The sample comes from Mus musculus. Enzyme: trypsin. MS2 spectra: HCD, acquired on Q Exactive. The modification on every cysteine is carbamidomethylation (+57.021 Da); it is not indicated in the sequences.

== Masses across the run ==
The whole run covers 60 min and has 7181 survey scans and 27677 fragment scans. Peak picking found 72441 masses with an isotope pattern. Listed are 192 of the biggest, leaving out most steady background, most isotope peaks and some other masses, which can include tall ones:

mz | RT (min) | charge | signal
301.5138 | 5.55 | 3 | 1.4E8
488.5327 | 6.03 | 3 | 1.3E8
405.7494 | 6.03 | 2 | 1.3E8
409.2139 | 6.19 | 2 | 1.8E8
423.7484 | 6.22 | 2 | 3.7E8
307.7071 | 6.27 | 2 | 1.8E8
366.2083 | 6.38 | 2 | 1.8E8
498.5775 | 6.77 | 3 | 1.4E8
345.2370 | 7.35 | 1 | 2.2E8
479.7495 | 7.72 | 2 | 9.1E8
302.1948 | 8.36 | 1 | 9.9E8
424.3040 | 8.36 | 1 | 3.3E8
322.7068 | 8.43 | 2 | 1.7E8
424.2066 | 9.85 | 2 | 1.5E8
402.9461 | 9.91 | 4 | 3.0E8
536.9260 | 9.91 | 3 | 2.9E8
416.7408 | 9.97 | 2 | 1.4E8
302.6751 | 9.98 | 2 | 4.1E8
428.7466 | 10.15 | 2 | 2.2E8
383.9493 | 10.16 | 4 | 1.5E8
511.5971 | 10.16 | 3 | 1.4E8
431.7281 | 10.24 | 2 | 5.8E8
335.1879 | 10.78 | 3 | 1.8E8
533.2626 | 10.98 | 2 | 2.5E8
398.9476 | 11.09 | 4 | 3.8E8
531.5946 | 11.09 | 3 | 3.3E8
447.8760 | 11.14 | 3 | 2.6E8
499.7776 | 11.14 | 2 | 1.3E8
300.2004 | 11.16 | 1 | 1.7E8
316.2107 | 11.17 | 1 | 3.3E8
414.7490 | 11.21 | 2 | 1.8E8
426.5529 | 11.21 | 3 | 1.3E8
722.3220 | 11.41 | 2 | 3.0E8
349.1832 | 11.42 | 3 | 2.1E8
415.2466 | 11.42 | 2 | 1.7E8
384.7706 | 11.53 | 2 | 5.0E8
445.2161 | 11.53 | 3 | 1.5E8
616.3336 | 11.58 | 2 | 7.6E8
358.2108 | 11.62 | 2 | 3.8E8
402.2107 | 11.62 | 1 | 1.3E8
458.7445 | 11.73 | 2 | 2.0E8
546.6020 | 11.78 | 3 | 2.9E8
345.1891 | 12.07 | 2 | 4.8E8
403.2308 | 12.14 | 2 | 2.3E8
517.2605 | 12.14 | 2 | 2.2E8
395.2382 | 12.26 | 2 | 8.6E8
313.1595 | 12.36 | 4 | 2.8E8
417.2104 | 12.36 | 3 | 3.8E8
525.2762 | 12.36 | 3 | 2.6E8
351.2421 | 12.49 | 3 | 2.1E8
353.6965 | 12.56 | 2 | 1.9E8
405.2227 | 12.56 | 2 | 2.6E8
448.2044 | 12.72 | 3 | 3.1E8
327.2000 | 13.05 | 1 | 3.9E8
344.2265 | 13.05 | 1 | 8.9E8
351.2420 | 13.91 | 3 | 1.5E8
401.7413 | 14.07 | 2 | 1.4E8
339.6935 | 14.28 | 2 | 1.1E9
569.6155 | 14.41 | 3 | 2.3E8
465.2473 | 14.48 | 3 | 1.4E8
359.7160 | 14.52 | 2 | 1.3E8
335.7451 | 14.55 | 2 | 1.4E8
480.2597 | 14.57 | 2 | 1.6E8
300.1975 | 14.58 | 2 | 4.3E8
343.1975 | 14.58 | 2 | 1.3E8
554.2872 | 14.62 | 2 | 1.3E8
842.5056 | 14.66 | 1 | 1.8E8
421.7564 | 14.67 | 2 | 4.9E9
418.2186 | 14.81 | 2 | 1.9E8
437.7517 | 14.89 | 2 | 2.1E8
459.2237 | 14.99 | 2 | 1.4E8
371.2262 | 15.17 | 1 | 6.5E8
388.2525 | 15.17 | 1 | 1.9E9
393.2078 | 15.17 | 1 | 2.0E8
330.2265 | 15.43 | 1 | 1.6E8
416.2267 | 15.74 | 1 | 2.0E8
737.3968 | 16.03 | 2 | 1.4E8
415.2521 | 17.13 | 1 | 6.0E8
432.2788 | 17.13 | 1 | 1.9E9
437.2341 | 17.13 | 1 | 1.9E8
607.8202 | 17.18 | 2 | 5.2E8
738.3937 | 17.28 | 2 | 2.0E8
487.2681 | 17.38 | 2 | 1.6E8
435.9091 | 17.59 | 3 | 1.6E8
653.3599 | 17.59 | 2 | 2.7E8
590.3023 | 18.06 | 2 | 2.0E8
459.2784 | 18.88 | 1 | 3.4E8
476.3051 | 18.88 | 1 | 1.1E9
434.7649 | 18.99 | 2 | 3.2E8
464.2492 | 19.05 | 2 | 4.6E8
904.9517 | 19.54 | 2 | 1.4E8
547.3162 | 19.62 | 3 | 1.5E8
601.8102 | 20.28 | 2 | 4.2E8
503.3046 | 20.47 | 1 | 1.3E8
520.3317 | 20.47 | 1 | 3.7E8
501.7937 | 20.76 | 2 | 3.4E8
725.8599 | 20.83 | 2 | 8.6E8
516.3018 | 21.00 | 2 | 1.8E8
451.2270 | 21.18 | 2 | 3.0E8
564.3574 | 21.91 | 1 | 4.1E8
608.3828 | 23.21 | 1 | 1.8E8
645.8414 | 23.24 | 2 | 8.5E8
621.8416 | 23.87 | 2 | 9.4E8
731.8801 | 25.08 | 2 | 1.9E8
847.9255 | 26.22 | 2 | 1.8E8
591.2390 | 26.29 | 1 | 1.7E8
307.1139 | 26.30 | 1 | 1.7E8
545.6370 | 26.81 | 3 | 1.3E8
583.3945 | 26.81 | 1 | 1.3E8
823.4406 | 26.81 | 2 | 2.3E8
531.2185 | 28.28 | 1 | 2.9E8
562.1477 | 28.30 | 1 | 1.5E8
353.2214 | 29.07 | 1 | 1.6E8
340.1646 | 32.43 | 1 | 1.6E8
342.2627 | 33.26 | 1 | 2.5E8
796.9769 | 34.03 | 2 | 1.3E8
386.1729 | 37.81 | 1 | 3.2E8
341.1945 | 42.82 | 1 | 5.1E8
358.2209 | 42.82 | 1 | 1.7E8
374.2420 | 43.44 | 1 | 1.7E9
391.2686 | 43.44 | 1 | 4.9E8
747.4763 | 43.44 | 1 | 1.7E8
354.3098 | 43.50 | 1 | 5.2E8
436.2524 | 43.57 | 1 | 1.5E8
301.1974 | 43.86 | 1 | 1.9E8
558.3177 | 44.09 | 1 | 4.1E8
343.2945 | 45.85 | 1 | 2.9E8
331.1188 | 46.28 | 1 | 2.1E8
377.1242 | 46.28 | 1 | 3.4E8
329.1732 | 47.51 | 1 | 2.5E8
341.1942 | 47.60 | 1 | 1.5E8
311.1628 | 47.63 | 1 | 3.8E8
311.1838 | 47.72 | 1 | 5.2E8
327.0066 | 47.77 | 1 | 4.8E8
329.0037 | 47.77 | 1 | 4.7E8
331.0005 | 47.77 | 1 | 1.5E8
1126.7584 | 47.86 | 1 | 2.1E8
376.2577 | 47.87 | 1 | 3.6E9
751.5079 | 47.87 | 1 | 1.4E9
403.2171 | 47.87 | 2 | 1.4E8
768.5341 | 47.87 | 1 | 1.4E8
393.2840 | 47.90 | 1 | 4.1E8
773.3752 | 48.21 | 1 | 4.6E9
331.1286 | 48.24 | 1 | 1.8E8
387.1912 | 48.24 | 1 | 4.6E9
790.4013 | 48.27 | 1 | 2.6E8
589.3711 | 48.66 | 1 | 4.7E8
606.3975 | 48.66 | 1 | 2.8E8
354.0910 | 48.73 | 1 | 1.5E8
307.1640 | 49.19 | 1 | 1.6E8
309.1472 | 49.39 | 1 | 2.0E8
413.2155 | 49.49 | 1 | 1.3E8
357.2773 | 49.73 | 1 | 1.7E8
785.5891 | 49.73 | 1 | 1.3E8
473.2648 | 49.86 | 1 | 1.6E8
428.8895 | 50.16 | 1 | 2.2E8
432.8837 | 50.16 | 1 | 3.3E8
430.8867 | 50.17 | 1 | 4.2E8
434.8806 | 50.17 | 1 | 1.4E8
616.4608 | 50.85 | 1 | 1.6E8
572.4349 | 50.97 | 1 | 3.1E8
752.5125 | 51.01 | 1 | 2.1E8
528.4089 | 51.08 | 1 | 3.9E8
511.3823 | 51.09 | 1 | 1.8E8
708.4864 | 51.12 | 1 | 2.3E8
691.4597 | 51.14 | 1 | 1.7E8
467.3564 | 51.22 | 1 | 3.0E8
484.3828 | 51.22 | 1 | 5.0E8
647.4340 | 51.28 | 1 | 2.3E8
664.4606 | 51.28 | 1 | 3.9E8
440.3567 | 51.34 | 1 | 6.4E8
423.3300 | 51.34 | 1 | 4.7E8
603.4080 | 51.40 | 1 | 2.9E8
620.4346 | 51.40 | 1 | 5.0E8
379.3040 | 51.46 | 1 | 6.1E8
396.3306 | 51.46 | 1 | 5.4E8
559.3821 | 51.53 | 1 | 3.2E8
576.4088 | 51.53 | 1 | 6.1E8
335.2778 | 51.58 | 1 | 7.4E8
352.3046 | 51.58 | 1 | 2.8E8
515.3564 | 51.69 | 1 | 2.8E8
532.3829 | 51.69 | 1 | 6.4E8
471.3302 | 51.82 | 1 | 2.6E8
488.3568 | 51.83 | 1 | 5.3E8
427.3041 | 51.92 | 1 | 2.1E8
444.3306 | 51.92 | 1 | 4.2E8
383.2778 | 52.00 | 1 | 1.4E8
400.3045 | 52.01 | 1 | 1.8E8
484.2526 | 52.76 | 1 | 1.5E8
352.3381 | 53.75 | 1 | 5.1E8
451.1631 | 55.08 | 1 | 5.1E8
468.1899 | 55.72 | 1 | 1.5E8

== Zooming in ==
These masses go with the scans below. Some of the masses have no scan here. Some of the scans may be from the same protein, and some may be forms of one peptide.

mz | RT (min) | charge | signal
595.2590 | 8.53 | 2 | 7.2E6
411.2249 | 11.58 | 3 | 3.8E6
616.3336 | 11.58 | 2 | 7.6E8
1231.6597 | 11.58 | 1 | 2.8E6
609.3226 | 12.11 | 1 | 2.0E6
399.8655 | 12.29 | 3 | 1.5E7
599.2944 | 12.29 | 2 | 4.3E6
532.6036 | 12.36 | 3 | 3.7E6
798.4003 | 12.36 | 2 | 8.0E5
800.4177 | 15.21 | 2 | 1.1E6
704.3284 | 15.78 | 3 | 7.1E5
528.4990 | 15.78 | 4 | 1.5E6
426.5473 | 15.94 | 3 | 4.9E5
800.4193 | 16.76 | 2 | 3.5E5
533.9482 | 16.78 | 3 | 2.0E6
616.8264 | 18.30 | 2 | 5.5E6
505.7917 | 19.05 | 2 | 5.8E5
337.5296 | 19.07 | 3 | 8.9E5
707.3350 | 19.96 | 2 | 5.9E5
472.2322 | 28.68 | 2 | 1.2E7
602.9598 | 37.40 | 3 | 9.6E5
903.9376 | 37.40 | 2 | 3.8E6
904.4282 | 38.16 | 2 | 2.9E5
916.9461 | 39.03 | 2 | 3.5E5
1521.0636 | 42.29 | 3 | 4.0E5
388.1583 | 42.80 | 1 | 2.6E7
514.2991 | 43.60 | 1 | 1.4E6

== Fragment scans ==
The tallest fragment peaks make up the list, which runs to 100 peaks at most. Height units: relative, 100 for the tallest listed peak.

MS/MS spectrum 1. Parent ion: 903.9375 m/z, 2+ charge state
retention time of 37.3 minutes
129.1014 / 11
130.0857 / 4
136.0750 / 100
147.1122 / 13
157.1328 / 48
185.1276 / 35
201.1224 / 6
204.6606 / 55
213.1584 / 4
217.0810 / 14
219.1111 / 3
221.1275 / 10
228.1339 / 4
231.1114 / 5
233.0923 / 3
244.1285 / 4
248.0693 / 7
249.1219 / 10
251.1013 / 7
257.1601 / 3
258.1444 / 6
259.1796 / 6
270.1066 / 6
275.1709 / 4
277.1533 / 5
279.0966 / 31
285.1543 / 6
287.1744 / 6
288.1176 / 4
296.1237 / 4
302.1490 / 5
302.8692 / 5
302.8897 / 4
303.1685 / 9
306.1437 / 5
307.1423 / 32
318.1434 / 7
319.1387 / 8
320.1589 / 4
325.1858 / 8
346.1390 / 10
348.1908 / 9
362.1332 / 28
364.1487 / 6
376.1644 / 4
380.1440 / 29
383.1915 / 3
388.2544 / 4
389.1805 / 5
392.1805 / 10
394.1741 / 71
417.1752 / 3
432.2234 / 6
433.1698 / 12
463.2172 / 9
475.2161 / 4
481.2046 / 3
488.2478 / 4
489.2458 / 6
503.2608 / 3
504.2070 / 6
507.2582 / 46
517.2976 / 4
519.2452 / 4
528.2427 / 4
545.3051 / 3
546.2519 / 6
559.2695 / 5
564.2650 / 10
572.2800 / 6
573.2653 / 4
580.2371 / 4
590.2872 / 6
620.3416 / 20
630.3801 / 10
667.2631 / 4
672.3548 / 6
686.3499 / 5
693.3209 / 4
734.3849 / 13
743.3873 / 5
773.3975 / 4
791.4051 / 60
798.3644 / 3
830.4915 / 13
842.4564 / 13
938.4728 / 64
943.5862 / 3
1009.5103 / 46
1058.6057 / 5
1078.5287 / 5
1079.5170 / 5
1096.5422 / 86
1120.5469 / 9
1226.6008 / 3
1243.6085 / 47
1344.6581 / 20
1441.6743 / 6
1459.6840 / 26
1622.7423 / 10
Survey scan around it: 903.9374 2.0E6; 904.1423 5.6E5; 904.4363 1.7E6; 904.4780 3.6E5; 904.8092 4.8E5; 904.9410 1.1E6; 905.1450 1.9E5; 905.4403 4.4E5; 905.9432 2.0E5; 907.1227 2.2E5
Peak annotations: {"136.0750": "immonium Y", "1096.5422": "y10+", "394.1741": "y3+", "938.4728": "y8+", "791.4051": "y7+", "157.1328": "a2+", "1243.6085": "y11+", "1009.5103": "y9+", "507.2582": "y4+", "185.1276": "b2+", "307.1423": "y2+", "279.0966": "int(YD)", "380.1440": "int(YDT)", "362.1332": "int(YDT-H2O)", "1459.6840": "y13+", "1344.6581": "y12+", "620.3416": "y5+", "147.1122": "y1+", "734.3849": "y6+", "129.1014": "y1-H2O+", "249.1219": "int(TF)", "392.1805": "int(LYD)", "221.1275": "int(TF-CO)", "1622.7423": "y14+", "346.1390": "int(DTF-H2O)", "564.2650": "b5+", "463.2172": "b4+", "348.1908": "b3+", "319.1387": "int(FGN)", "248.0693": "int(SC)", "251.1013": "int(YD-CO)", "432.2234": "int(FGNI)", "364.1487": "int(DTF)", "285.1543": "int(GNI)", "489.2458": "y4-H2O+", "201.1224": "int(LS)", "546.2519": "b5-H2O+", "1441.6743": "y13-H2O+", "231.1114": "int(TF-H2O)", "1079.5170": "y10-NH3+", "277.1533": "int(LY)", "1078.5287": "y10-H2O+", "306.1437": "int(FSA)", "773.3975": "y7-H2O+", "228.1339": "int(NI)", "130.0857": "y1-NH3+", "693.3209": "b6-H2O+", "376.1644": "y3-H2O+", "798.3644": "b7+", "219.1111": "int(AF)"}
Peptide: ALYDTFSAFGNILSCK
Probability: 99%
From: Polyadenylate-binding protein 1 (Pabpc1, P29341)
Likely co-fragmented peptide: SEDKVIAVYDLGGGTFDISILEIQK (3+, m/z 904.14): b2+ 217.0810, y2+ 275.1709, y3+ 388.2544, y4+ 517.2976, b5+ 559.2695, y5+ 630.3801, b6+ 672.3548, b7+ 743.3873, y7+ 830.4915, b8+ 842.4564, y9+ 1058.6057, b10+ 1120.5469

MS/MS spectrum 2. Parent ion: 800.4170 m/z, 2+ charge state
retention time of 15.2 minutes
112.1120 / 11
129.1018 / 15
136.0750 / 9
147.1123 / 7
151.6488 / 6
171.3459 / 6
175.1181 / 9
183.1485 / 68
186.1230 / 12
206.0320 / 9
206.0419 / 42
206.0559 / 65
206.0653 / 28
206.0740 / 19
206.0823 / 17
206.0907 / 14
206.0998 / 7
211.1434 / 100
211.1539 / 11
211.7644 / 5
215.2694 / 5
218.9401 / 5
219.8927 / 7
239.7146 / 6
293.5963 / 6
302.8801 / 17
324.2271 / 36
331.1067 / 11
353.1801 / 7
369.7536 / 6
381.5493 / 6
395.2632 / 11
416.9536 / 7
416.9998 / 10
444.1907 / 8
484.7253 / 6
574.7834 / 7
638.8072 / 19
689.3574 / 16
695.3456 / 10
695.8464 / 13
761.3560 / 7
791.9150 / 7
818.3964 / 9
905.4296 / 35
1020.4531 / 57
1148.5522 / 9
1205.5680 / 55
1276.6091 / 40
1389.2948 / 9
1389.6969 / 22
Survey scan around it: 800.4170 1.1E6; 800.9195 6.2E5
Peak annotations: {"211.1434": "b2+", "183.1485": "a2+", "1020.4531": "y9+", "1205.5680": "y11+", "1276.6091": "y12+", "324.2271": "b3+", "905.4296": "y8+", "1389.6969": "y13+", "638.8072": "y12++", "689.3574": "y6+", "695.8464": "y13++ iso1", "186.1230": "int(GK)", "395.2632": "b4+", "695.3456": "y13++", "1148.5522": "y10+", "818.3964": "y7+", "175.1181": "y1+", "574.7834": "y10++"}
Peptide: (+26.02)-ALLAGKDSETGENIR
Probability: 85%
From: Stress-70 protein, mitochondrial (Hspa9, P38647)

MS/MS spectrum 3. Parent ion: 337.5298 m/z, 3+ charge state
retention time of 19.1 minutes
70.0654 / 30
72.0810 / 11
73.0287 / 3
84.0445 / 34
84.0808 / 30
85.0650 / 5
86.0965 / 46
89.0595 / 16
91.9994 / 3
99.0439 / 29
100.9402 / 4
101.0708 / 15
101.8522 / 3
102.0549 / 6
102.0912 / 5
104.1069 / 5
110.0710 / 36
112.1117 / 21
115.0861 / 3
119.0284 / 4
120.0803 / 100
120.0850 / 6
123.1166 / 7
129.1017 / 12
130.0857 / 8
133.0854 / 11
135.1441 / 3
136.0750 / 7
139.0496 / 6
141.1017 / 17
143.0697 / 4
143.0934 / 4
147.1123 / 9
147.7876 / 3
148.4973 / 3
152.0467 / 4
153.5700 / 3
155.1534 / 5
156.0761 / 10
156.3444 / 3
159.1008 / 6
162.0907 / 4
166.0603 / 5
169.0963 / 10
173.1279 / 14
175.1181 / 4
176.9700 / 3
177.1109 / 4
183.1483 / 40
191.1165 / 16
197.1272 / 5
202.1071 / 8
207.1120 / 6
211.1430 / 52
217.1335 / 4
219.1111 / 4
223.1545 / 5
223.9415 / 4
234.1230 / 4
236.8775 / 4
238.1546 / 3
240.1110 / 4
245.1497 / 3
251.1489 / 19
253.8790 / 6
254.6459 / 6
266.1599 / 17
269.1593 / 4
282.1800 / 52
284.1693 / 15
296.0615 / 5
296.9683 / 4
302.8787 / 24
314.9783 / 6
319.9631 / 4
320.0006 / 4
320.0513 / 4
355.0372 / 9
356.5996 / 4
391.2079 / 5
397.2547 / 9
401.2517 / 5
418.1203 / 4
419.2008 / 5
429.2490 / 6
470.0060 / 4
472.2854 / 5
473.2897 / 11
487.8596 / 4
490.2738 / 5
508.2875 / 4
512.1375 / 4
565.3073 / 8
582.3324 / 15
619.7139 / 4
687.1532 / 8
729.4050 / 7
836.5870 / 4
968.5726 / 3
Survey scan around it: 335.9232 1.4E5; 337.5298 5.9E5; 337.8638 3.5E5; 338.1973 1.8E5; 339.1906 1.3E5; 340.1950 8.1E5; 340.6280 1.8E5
Peak annotations: {"120.0803": "immonium F", "211.1430": "b2+", "282.1800": "b3+", "86.0965": "immonium L/I", "183.1483": "a2+", "110.0710": "immonium H", "84.0445": "immonium Q-NH3", "84.0808": "immonium K-NH3", "112.1117": "a1+", "251.1489": "int(LH)", "266.1599": "y2-H2O+", "191.1165": "int(AF-CO)", "582.3324": "y5+", "284.1693": "y2+", "101.0708": "immonium Q", "129.1017": "y1-H2O+", "147.1123": "y1+", "397.2547": "y3+", "565.3073": "y5-NH3+", "130.0857": "y1-NH3+", "729.4050": "y6+", "429.2490": "b4+", "254.6459": "y4-NH3++", "223.1545": "int(LH-CO)", "401.2517": "a4+", "219.1111": "int(AF)", "508.2875": "y4-NH3+"}
Peptide: (+26.02)-LAAFGQLHK
Probability: 85%
From: Interleukin enhancer-binding factor 3 (Ilf3, Q9Z1X4)

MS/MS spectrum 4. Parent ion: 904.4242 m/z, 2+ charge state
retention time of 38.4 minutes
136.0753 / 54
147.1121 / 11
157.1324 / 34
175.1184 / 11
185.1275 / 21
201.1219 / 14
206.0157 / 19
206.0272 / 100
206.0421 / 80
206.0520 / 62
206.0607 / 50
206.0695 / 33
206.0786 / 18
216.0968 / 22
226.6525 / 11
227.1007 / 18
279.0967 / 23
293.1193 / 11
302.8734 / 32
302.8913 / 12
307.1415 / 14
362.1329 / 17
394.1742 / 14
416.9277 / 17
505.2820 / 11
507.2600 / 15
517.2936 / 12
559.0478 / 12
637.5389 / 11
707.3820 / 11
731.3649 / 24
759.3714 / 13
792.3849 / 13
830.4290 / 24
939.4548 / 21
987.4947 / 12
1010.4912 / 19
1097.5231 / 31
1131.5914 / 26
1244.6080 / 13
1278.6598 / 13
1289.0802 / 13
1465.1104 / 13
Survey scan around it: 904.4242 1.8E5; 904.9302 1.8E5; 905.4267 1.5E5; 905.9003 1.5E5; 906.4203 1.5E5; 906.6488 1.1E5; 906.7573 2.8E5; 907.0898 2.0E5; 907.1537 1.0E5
Relative to scan 1, the neutral mass is about 0.97 Da heavier. Shared peaks include scan 1's b2+, y1+, y2+, y3+ and y4+. Shifted by that mass: scan 1's y7+ to 792.3849, y8+ to 939.4548, y9+ to 1010.4912, y10+ to 1097.5231.
Peak annotations: {"136.0753": "immonium Y", "157.1324": "a2+", "1097.5231": "y10+", "939.4548": "y8+", "185.1275": "b2+", "1010.4912": "y9+", "507.2600": "y4+", "394.1742": "y3+", "307.1415": "y2+", "792.3849": "y7+", "147.1121": "y1+"}
Peptide: ALYDTFSAFGN(+0.98)ILSCK
Probability: 95%
From: Polyadenylate-binding protein 1 (Pabpc1, P29341)

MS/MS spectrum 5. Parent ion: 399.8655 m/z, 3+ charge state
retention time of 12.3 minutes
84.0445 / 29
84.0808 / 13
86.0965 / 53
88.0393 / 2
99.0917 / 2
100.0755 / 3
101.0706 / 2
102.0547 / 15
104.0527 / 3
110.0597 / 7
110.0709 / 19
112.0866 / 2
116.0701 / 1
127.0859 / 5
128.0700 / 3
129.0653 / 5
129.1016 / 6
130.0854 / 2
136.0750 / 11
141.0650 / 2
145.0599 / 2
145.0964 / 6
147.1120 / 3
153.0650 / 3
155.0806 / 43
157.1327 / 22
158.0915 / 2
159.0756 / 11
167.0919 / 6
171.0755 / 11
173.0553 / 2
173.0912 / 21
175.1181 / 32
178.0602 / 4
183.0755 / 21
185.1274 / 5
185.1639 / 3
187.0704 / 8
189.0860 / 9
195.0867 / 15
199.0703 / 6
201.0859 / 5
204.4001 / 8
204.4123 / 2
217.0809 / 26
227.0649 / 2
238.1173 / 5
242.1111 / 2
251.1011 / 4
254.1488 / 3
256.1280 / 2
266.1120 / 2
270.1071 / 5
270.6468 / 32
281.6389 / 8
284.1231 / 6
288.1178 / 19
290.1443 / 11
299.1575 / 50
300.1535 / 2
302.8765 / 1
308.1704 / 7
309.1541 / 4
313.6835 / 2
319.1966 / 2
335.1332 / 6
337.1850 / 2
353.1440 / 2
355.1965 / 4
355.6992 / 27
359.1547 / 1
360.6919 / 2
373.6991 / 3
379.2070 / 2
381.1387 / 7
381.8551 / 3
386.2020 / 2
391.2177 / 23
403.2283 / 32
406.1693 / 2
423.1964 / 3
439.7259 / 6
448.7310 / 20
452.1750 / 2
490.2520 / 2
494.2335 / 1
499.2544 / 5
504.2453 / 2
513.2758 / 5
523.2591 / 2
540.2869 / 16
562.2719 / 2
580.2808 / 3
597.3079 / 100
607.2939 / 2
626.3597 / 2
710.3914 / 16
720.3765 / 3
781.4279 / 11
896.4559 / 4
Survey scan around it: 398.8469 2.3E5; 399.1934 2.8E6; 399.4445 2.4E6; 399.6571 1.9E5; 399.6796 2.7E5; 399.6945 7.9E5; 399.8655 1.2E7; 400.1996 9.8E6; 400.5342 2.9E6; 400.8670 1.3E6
Peak annotations: {"597.3079": "y5+", "86.0965": "immonium L/I", "299.1575": "y5++", "175.1181": "y1+", "403.2283": "y3+", "270.6468": "y4++", "84.0445": "immonium E-H2O", "355.6992": "y6++", "217.0809": "int(TD)", "391.2177": "y7++", "157.1327": "int(AI-CO)", "183.0755": "b2-H2O+", "173.0912": "a2+", "448.7310": "y8++", "288.1178": "int(ATD)", "110.0709": "immonium H", "540.2869": "y4+", "710.3914": "y6+", "195.0867": "int(GH)", "102.0547": "a1+", "159.0756": "int(DA-CO)", "290.1443": "y2+", "781.4279": "y7+", "189.0860": "int(TD-CO)", "187.0704": "int(DA)", "308.1704": "int(IGH)", "284.1231": "b3-H2O+", "199.0703": "int(TD-H2O)", "167.0919": "int(GH-CO)", "439.7259": "y8-H2O++", "270.1071": "int(ATD-H2O)", "201.0859": "b2+", "499.2544": "y9++", "185.1274": "int(AI)", "896.4559": "y8+", "580.2808": "y5-NH3+", "423.1964": "int(GHLD)", "88.0393": "immonium D", "158.0915": "y1-NH3+", "112.0866": "immonium R-NH3", "523.2591": "y4-NH3+", "386.2020": "y3-NH3+", "490.2520": "y9-H2O++", "300.1535": "int(DAI)", "379.2070": "int(AIGH)", "359.1547": "int(ATDA)"}
Peptide: EATDAIGHLDR
Probability: 99%
From: Interleukin enhancer-binding factor 3 (Ilf3, Q9Z1X4)

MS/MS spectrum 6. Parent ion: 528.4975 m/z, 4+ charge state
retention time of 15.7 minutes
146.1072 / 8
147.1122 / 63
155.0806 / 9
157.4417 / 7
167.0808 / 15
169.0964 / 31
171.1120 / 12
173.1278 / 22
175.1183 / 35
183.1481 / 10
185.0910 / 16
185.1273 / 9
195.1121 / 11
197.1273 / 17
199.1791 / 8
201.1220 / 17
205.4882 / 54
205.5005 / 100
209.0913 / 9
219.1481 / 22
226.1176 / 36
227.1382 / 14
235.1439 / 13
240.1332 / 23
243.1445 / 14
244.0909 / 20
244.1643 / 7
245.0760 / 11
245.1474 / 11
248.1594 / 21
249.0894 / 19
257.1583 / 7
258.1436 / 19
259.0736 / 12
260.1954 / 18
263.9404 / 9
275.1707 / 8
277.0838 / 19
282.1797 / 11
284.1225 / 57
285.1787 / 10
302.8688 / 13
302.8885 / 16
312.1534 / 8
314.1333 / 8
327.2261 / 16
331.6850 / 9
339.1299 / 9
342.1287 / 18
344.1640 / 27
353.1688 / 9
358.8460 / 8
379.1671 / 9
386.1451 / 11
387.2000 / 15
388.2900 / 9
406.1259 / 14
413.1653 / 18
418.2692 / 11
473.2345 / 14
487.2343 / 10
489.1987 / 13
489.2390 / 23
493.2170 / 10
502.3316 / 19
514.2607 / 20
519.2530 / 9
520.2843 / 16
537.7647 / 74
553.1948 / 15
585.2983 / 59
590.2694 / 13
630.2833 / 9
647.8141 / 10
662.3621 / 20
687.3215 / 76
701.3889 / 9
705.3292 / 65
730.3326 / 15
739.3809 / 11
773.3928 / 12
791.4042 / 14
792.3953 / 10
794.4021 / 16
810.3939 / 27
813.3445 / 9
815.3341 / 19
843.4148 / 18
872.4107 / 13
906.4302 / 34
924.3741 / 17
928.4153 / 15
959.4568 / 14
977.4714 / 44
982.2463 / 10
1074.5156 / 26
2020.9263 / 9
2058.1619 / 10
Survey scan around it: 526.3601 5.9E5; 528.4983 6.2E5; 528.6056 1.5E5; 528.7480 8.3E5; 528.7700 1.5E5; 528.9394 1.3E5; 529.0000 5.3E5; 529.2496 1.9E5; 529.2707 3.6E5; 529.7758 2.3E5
Peak annotations: {"537.7647": "y9++", "147.1122": "y1+", "585.2983": "y10-H2O++", "284.1225": "int(PAD)", "977.4714": "y8+", "906.4302": "y7+", "1074.5156": "y9+", "489.2390": "y8++", "662.3621": "y5+", "502.3316": "y4+", "277.0838": "b2+", "249.0894": "a2+", "260.1954": "y2+", "342.1287": "b3-CH4SO+", "413.1653": "int(PADE)", "924.3741": "b7+", "387.2000": "y6-H2O++", "553.1948": "b4+", "406.1259": "b3+", "791.4042": "y6+", "959.4568": "y8-H2O+", "489.1987": "b4-CH4SO+", "259.0736": "b2-H2O+", "773.3928": "y6-H2O+", "282.1797": "int(LPA)", "519.2530": "int(FKDQ)", "388.2900": "y3+", "331.6850": "y5++", "358.8460": "y9+++"}
Peptide: M(+15.99)EEFKDQLPADECNKLK
Probability: 99%
From: Stress-70 protein, mitochondrial (Hspa9, P38647)

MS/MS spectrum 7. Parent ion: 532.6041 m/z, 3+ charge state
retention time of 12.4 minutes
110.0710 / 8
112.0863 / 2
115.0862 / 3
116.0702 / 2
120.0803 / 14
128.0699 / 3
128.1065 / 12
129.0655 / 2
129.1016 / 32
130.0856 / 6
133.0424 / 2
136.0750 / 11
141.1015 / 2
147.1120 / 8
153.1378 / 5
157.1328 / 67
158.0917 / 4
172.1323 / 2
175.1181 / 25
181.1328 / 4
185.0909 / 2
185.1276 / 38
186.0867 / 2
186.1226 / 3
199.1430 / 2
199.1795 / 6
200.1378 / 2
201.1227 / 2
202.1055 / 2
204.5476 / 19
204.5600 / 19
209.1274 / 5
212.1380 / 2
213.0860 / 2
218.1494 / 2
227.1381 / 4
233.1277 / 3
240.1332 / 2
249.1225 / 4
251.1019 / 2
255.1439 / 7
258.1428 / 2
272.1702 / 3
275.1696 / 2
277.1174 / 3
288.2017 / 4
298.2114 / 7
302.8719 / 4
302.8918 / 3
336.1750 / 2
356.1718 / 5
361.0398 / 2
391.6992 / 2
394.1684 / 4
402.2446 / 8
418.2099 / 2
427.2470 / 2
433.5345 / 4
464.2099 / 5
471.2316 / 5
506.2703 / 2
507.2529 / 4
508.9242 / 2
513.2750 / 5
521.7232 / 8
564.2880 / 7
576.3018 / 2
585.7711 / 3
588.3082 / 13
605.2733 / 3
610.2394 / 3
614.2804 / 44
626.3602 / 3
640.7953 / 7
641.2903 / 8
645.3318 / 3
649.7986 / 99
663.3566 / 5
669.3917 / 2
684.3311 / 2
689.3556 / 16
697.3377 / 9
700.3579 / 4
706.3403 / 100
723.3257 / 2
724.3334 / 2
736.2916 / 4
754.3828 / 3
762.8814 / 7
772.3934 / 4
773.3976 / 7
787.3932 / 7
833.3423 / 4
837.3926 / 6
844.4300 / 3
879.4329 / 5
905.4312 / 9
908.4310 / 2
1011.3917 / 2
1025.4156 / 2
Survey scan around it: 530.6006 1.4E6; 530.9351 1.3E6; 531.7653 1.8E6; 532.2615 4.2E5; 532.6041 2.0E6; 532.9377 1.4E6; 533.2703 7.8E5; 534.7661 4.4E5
Peak annotations: {"706.3403": "y13++", "649.7986": "y12++", "157.1328": "a2+", "614.2804": "y11++", "185.1276": "b2+", "175.1181": "y1+", "689.3556": "y6+", "588.3082": "y5+", "697.3377": "y13-H2O++", "402.2446": "y3+", "521.7232": "y9++", "641.2903": "y12-NH3++", "640.7953": "y12-H2O++", "298.2114": "b3+", "762.8814": "y14++", "513.2750": "y4-H2O+", "464.2099": "y8++", "471.2316": "y13+++", "288.2017": "y2+", "158.0917": "y1-NH3+", "433.5345": "y12+++", "186.1226": "int(GK)", "605.2733": "y11-H2O++", "585.7711": "y10++", "129.0655": "int(AG)", "669.3917": "b7+", "112.0863": "immonium R-NH3", "336.1750": "y6-H2O++", "508.9242": "y14+++", "1025.4156": "y9-NH3+"}
Peptide: ALLAGKDSETGENIR + a sodium ion in place of a proton (+21.982 Da) (site open)
Probability: 90%
From: Stress-70 protein, mitochondrial (Hspa9, P38647)

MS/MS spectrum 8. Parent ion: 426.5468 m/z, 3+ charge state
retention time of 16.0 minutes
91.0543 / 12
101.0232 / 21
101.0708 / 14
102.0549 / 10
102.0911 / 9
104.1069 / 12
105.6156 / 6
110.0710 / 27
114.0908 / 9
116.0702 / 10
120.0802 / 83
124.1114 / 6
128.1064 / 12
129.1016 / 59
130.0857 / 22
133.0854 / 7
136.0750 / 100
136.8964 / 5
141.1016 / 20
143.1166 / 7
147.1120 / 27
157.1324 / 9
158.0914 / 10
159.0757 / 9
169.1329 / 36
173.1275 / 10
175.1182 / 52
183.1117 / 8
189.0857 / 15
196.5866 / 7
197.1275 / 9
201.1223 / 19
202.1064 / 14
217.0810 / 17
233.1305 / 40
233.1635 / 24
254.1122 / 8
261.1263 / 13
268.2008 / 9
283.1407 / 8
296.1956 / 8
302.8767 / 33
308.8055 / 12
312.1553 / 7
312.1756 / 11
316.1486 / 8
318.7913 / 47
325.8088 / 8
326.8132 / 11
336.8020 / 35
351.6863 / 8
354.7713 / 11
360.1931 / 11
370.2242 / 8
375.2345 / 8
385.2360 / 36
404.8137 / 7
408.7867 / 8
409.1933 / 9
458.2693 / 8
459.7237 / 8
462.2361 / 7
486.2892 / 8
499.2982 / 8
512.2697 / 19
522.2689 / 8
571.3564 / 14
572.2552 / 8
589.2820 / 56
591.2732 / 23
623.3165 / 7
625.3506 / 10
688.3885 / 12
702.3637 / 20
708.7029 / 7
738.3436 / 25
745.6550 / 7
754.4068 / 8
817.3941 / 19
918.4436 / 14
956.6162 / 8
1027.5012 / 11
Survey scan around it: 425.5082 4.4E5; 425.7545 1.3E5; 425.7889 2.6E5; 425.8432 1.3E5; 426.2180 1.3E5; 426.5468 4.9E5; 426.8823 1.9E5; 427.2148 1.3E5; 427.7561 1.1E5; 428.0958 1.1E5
Peak annotations: {"136.0750": "immonium Y", "589.2820": "y4+", "175.1182": "y1+", "233.1305": "a2+", "110.0710": "immonium H", "702.3637": "y5+", "512.2697": "b5-CH4SO+", "817.3941": "y6+", "918.4436": "y7+", "261.1263": "b2+", "312.1756": "y2+", "360.1931": "b3+", "625.3506": "b6-CH4SO+", "158.0914": "y1-NH3+", "409.1933": "y6++", "197.1275": "b2-CH4SO+", "316.1486": "int(VTD)", "572.2552": "y4-NH3+", "459.7237": "y7++", "351.6863": "y5++", "296.1956": "b3-CH4SO+"}
Peptide: M(+15.99)IVTDIYNHR
Probability: 99%
From: Ubiquitin carboxyl-terminal hydrolase 15 (Usp15, Q8R5H1)

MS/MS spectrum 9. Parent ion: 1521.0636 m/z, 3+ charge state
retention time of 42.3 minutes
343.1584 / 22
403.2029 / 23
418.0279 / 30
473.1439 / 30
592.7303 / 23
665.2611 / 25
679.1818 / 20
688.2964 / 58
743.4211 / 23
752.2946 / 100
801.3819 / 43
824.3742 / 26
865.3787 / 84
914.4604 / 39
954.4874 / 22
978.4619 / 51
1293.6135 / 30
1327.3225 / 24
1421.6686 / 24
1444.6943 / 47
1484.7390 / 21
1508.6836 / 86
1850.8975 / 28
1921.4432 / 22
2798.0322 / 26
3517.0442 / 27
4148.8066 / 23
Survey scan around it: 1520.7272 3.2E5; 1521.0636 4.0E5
Peak annotations: {"914.4604": "b18++", "1293.6135": "y21++", "1850.8975": "y32++"}
Peptide: EAFQEALAAAGDKLVVVDFSATWCGPCKM(+15.99)IKPFFHSLCDK picked at isotope +1
Probability: 40%
Could also be: LFSQLSYLTVHHRTHSGVKPYECSECGKTFYQNSALCR (prob. 15%)
More than one sequence is compatible with the scan.
From: Thioredoxin (Txn, P10639), if the peptide is right

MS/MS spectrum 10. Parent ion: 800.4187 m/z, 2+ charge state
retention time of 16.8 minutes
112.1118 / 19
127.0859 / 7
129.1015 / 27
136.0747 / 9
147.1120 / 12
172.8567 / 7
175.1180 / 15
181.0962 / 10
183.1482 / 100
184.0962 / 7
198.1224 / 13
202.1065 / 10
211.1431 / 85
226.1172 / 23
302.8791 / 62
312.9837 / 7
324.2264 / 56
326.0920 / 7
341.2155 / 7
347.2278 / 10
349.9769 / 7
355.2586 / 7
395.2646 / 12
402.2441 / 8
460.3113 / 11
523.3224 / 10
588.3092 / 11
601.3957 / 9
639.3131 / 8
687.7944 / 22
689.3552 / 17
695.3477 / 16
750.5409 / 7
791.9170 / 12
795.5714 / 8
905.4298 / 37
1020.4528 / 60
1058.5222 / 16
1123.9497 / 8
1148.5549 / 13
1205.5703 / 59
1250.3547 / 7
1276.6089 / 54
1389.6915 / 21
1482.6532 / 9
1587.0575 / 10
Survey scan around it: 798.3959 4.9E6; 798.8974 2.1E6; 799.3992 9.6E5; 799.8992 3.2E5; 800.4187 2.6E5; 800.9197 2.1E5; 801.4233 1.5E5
Same precursor as scan 2, but 2 min later. Shared peaks include scan 2's y6+, y8+, y9+, y10+, y11+, y12+, y13+ and y13++.
Peak annotations: {"183.1482": "a2+", "211.1431": "b2+", "1020.4528": "y9+", "1205.5703": "y11+", "324.2264": "b3+", "1276.6089": "y12+", "905.4298": "y8+", "1389.6915": "y13+", "689.3552": "y6+", "695.3477": "y13++", "175.1180": "y1+", "1148.5549": "y10+", "395.2646": "b4+", "588.3092": "y5+", "402.2441": "y3+"}
Peptide: (+26.02)-ALLAGKDSETGENIR
Probability: 85%
From: Stress-70 protein, mitochondrial (Hspa9, P38647)

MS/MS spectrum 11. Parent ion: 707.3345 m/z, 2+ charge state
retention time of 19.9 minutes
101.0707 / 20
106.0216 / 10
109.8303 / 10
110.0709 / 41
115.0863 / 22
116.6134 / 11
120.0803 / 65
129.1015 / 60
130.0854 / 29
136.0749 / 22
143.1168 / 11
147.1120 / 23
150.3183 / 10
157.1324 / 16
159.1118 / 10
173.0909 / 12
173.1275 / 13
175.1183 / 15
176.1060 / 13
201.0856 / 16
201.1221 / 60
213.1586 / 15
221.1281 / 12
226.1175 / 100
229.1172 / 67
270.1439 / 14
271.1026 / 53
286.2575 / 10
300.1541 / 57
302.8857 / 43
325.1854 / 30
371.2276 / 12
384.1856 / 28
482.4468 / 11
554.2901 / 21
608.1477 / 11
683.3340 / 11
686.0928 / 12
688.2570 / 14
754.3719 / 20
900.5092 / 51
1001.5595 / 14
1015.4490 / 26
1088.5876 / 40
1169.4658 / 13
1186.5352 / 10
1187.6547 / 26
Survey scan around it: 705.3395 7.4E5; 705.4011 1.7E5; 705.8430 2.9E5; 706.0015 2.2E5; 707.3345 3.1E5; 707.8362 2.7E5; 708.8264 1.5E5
Peak annotations: {"229.1172": "b2+", "201.1221": "a2+", "300.1541": "b3+", "271.1026": "y2+", "110.0709": "immonium H", "384.1856": "y3+", "1015.4490": "y9+", "554.2901": "y5+", "754.3719": "y7+", "683.3340": "y6+"}
Peptide: VEAVNM(+15.99)AEGIIHD
Probability: 99%
From: Stress-70 protein, mitochondrial (Hspa9, P38647)

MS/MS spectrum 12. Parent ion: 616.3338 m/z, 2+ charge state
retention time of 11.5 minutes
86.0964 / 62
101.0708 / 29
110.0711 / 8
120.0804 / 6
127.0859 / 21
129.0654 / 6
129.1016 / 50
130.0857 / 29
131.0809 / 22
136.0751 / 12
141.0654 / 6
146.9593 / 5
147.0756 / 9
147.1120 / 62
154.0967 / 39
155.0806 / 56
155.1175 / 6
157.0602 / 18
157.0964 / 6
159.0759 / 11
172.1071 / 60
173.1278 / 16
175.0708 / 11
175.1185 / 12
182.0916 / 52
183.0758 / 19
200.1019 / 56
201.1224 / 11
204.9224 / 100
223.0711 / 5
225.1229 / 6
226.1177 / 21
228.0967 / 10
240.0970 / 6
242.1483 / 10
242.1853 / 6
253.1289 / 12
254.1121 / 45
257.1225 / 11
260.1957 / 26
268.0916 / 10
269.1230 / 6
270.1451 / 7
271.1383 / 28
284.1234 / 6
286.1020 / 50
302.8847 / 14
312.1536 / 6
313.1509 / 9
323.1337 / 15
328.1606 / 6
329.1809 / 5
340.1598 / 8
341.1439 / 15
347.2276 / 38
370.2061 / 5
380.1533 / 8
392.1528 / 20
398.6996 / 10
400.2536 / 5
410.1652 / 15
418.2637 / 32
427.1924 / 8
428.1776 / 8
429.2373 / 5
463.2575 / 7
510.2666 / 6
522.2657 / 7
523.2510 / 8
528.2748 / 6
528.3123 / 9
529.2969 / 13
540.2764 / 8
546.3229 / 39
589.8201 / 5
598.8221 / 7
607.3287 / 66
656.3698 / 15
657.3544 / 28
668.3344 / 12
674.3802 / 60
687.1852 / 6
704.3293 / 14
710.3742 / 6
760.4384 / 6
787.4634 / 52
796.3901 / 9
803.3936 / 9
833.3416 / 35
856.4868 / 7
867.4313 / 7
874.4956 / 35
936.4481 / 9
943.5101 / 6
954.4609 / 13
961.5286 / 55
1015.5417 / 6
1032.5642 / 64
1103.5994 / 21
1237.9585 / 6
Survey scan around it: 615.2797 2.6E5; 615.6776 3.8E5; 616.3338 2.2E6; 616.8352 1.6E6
Peak annotations: {"607.3287": "parent-H2O++", "1032.5642": "y10+", "86.0964": "immonium L/I", "147.1120": "y1+", "674.3802": "y6+", "172.1071": "a2+", "200.1019": "b2+", "961.5286": "y9+", "787.4634": "y7+", "182.0916": "b2-H2O+", "129.1016": "y1-H2O+", "254.1121": "b3-NH3+", "546.3229": "y5+", "347.2276": "y3+", "874.4956": "y8+", "418.2637": "y4+", "130.0857": "y1-NH3+", "101.0708": "a1+", "271.1383": "b3+", "657.3544": "y6-NH3+", "260.1957": "y2+", "131.0809": "int(AS-CO)", "1103.5994": "y11+", "183.0758": "b2-NH3+", "157.0602": "int(SS-H2O)", "173.1278": "int(SL-CO)", "341.1439": "b4-NH3+", "656.3698": "y6-H2O+", "954.4609": "b10-H2O+", "529.2969": "y5-NH3+", "253.1289": "b3-H2O+", "668.3344": "b7-H2O+", "257.1225": "int(QQ)", "159.0759": "int(AS)", "175.0708": "int(SS)", "201.1224": "int(SL)", "242.1483": "int(LQ)", "528.3123": "y5-H2O+", "147.0756": "int(SS-CO)", "796.3901": "b8-H2O+", "540.2764": "b6-H2O+", "427.1924": "b5-H2O+", "340.1598": "b4-H2O+", "428.1776": "b5-NH3+", "867.4313": "b9-H2O+", "856.4868": "y8-H2O+", "141.0654": "int(AS-H2O)", "328.1606": "int(QQA)", "943.5101": "y9-H2O+", "242.1853": "y2-H2O+", "1015.5417": "y10-NH3+", "329.1809": "y6-NH3++", "400.2536": "y4-H2O+", "370.2061": "int(LQQ)", "429.2373": "y8-NH3++"}
Peptide: QAASSLQQASLK
Probability: 99%
From: Stress-70 protein, mitochondrial (Hspa9, P38647)

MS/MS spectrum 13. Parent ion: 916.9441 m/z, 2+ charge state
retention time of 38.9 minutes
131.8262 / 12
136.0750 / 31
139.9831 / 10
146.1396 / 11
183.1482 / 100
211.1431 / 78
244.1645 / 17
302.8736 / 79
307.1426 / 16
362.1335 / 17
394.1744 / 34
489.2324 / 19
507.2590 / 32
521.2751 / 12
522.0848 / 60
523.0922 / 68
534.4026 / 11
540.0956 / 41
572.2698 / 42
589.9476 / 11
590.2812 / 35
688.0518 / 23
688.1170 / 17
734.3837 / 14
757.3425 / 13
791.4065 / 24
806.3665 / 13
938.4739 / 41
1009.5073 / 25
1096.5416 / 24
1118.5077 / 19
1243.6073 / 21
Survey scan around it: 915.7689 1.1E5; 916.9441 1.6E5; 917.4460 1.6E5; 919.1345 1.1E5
Relative to scan 1, the neutral mass is about 26.01 Da heavier. Shared peaks include that scan's y3+, y4+, y6+, y7+, y8+, y9+, y10+ and y11+. Moved by the same mass: scan 1's b2+ to 211.1431, b4+ to 489.2324, b5+ to 590.2812.
Peak annotations: {"183.1482": "a2+", "211.1431": "b2+", "572.2698": "b5-H2O+", "938.4739": "y8+", "590.2812": "b5+", "394.1744": "y3+", "507.2590": "y4+", "136.0750": "immonium Y", "1009.5073": "y9+", "791.4065": "y7+", "1096.5416": "y10+", "1243.6073": "y11+", "489.2324": "b4+", "307.1426": "y2+", "734.3837": "y6+", "806.3665": "b7-H2O+"}
Peptide: (+26.02)-ALYDTFSAFGNILSCK
Probability: 90%
From: Polyadenylate-binding protein 1 (Pabpc1, P29341)

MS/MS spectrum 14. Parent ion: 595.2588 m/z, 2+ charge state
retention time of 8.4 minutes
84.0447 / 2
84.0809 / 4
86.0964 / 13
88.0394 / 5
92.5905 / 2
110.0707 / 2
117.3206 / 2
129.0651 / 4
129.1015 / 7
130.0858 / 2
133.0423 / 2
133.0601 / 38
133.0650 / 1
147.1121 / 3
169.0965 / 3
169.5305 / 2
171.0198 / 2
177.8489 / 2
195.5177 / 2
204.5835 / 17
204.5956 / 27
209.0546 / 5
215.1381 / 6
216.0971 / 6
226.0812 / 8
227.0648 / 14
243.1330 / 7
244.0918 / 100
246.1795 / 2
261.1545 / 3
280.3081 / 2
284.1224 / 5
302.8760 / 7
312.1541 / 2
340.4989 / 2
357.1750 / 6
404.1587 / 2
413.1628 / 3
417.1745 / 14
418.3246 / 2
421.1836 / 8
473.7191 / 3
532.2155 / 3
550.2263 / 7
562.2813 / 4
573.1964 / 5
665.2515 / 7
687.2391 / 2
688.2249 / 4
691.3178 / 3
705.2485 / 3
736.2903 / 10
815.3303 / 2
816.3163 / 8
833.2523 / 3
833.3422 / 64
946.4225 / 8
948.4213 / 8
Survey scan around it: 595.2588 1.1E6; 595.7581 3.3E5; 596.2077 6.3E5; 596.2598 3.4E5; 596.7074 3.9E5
Peak annotations: {"244.0918": "b2+", "833.3422": "y7+", "417.1745": "y7++", "227.0648": "b2-NH3+", "86.0964": "immonium L/I", "736.2903": "y6+", "421.1836": "y3+", "226.0812": "b2-H2O+", "946.4225": "y8+", "816.3163": "y7-NH3+", "665.2515": "y5+", "129.1015": "y1-H2O+", "550.2263": "y4+", "216.0971": "a2+", "357.1750": "b3+", "284.1224": "int(PAD)", "88.0394": "a1+", "573.1964": "int(PADEC)", "84.0809": "immonium K-NH3", "147.1121": "y1+", "261.1545": "y2+", "413.1628": "int(PADE)", "473.7191": "y8++", "169.0965": "int(PA)", "532.2155": "y4-H2O+", "130.0858": "y1-NH3+", "687.2391": "int(PADECN)", "84.0447": "immonium E-H2O", "815.3303": "y7-H2O+", "404.1587": "y3-NH3+", "133.0423": "immonium C(cam)"}
Peptide: DQLPADECNK
Probability: 99%
From: Stress-70 protein, mitochondrial (Hspa9, P38647)

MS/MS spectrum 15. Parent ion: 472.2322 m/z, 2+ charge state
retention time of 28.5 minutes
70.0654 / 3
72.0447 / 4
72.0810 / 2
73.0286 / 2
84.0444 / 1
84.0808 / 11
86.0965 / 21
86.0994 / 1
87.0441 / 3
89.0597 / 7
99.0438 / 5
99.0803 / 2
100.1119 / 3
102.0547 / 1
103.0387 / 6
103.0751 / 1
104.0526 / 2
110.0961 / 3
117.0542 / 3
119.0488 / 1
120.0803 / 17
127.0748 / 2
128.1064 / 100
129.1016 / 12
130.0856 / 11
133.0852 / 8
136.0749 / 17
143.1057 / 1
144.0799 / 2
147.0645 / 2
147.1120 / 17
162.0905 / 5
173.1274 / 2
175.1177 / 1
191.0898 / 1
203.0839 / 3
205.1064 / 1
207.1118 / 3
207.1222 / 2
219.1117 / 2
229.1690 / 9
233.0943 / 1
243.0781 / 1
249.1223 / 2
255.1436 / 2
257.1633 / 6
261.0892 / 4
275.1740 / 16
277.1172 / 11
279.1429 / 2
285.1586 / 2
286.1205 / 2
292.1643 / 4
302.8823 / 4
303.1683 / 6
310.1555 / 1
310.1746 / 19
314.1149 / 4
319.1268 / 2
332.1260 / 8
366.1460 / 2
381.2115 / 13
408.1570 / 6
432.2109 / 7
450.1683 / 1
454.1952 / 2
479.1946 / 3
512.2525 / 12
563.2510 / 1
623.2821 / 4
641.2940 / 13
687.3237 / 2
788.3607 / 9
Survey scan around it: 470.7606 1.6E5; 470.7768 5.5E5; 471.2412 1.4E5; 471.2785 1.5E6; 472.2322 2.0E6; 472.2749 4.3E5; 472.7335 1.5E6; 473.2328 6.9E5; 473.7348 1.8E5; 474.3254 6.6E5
Peak annotations: {"128.1064": "a1+", "86.0965": "immonium L/I", "310.1746": "y2+", "120.0803": "immonium F", "147.1120": "y1+", "136.0749": "immonium Y", "275.1740": "a2+", "641.2940": "y5+", "381.2115": "y3+", "129.1016": "y1-H2O+", "512.2525": "y4+", "130.0856": "y1-NH3+", "277.1172": "int(FE)", "84.0808": "immonium K-NH3", "788.3607": "y6+", "332.1260": "int(EMA)", "432.2109": "b3+", "408.1570": "int(FEM)", "303.1683": "b2+", "261.0892": "int(EM)", "623.2821": "y5-H2O+", "292.1643": "y2-H2O+", "314.1149": "int(EMA-H2O)", "479.1946": "int(FEMA)", "203.0839": "int(MA)", "249.1223": "int(FE-CO)", "285.1586": "b2-H2O+", "104.0526": "immonium M", "366.1460": "int(MAY)", "243.0781": "int(EM-H2O)", "102.0547": "immonium E", "84.0444": "immonium E-H2O", "233.0943": "int(EM-CO)", "563.2510": "b4+"}
Peptide: (+42.01)-LFEMAYK
Probability: 85%
From: Stress-70 protein, mitochondrial (Hspa9, P38647)

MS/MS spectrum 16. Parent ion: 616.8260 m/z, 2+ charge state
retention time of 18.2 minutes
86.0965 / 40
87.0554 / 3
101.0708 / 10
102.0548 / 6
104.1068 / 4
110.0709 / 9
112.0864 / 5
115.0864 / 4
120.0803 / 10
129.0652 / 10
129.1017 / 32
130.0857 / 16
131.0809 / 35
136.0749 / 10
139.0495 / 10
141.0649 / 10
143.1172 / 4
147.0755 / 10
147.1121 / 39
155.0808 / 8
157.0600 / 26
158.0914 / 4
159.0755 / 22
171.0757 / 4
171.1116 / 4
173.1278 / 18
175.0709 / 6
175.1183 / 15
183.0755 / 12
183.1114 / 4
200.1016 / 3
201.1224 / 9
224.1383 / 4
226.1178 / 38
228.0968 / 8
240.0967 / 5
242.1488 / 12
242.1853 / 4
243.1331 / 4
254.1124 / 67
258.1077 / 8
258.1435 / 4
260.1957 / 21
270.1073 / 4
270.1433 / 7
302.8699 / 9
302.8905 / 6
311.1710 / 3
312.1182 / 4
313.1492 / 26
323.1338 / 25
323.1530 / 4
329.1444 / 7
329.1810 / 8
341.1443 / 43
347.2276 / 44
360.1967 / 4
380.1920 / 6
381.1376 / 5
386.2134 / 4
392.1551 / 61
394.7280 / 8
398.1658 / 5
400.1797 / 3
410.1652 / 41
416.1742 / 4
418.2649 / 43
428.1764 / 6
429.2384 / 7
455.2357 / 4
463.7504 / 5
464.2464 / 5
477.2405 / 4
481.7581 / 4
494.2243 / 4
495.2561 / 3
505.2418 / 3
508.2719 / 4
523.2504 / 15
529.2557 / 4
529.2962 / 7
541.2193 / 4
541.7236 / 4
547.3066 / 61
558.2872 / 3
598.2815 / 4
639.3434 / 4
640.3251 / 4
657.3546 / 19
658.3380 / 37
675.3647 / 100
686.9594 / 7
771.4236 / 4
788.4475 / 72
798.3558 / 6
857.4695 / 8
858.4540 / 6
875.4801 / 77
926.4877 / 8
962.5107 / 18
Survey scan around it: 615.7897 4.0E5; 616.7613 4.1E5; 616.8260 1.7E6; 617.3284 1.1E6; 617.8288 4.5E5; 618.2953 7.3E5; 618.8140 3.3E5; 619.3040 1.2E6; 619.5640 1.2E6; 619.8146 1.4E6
Compared with scan 12, this peptide measures about 0.98 Da heavier. The peaks in common include scan 12's b2+, y1+, y2+, y3+ and y4+. Shifted by that mass: scan 12's y5+ to 547.3066, y6+ to 675.3647, y7+ to 788.4475, y8+ to 875.4801, y9+ to 962.5107.
Peak annotations: {"675.3647": "y6+", "875.4801": "y8+", "788.4475": "y7+", "254.1124": "b3-NH3+", "547.3066": "y5+", "347.2276": "y3+", "341.1443": "b4-NH3+", "418.2649": "y4+", "86.0965": "immonium L/I", "147.1121": "y1+", "658.3380": "y6-NH3+", "131.0809": "int(AS-CO)", "129.1017": "y1-H2O+", "157.0600": "int(SS-H2O)", "159.0755": "int(AS)", "260.1957": "y2+", "657.3546": "y6-H2O+", "173.1278": "int(SL-CO)", "962.5107": "y9+", "130.0857": "y1-NH3+", "183.0755": "b2-NH3+", "242.1488": "int(LQ)", "141.0649": "int(AS-H2O)", "147.0755": "int(SS-CO)", "101.0708": "a1+", "201.1224": "int(SL)", "258.1077": "int(QQ(+0.98))", "394.7280": "y7++", "857.4695": "y8-H2O+", "329.1810": "y6-H2O++", "329.1444": "int(QQ(+0.98)A)", "429.2384": "y8-H2O++", "529.2962": "y5-H2O+", "858.4540": "y8-NH3+", "798.3558": "b8-NH3+", "428.1764": "b5-NH3+", "175.0709": "int(SS)", "416.1742": "int(QQ(+0.98)AS)", "771.4236": "y7-NH3+", "481.7581": "y9++", "242.1853": "y2-H2O+", "386.2134": "y7-NH3++", "183.1114": "int(SL-H2O)", "508.2719": "y10-H2O++", "200.1016": "b2+", "558.2872": "b6+"}
Peptide: QAASSLQQ(+0.98)ASLK
Probability: 99%
From: Stress-70 protein, mitochondrial (Hspa9, P38647)

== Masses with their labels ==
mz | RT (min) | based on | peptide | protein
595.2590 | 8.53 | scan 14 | DQLPADECNK | Hspa9
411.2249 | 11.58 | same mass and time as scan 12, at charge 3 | QAASSLQQASLK | Hspa9
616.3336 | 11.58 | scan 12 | QAASSLQQASLK | Hspa9
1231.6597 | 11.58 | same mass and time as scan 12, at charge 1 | QAASSLQQASLK | Hspa9
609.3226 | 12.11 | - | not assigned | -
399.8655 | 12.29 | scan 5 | EATDAIGHLDR | Ilf3
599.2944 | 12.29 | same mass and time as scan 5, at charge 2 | EATDAIGHLDR | Ilf3
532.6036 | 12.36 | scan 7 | ALLAGKDSETGENIR plus a sodium ion in place of a proton (+21.982 Da), site not determined | Hspa9
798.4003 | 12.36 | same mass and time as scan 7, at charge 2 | ALLAGKDSETGENIR plus a sodium ion in place of a proton (+21.982 Da), site not determined | Hspa9
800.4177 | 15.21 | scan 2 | (+26.02)-ALLAGKDSETGENIR | Hspa9
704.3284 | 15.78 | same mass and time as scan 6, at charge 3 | M(+15.99)EEFKDQLPADECNKLK | Hspa9
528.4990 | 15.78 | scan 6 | M(+15.99)EEFKDQLPADECNKLK | Hspa9
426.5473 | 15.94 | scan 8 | M(+15.99)IVTDIYNHR | Usp15
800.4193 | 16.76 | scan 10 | (+26.02)-ALLAGKDSETGENIR | Hspa9
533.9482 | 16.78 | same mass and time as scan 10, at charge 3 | (+26.02)-ALLAGKDSETGENIR | Hspa9
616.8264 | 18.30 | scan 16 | QAASSLQQ(+0.98)ASLK | Hspa9
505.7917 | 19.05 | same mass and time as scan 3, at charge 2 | (+26.02)-LAAFGQLHK | Ilf3
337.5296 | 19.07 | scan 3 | (+26.02)-LAAFGQLHK | Ilf3
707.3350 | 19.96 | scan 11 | VEAVNM(+15.99)AEGIIHD | Hspa9
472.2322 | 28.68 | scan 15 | (+42.01)-LFEMAYK | Hspa9
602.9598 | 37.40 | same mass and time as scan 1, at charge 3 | ALYDTFSAFGNILSCK | Pabpc1
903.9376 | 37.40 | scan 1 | ALYDTFSAFGNILSCK | Pabpc1
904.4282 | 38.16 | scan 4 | ALYDTFSAFGN(+0.98)ILSCK | Pabpc1
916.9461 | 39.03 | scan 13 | (+26.02)-ALYDTFSAFGNILSCK | Pabpc1
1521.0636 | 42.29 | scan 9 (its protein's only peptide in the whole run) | EAFQEALAAAGDKLVVVDFSATWCGPCKM(+15.99)IKPFFHSLCDK picked at isotope +1 (only a guess) | Txn, if the peptide is right (rests on one peptide)
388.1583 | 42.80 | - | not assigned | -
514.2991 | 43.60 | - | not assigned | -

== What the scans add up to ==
- Scans 2, 6, 7, 10, 11, 12, 14, 15 and 16: 6 peptides of Stress-70 protein, mitochondrial (Hspa9, P38647). These scans cover residues 579-591, 596-612 and 620-653 of its 679 residues.
- Scans 3 and 5: 2 peptides of Interleukin enhancer-binding factor 3 (Ilf3, Q9Z1X4). These scans cover residues 298-308 and 324-332 of its 898 residues.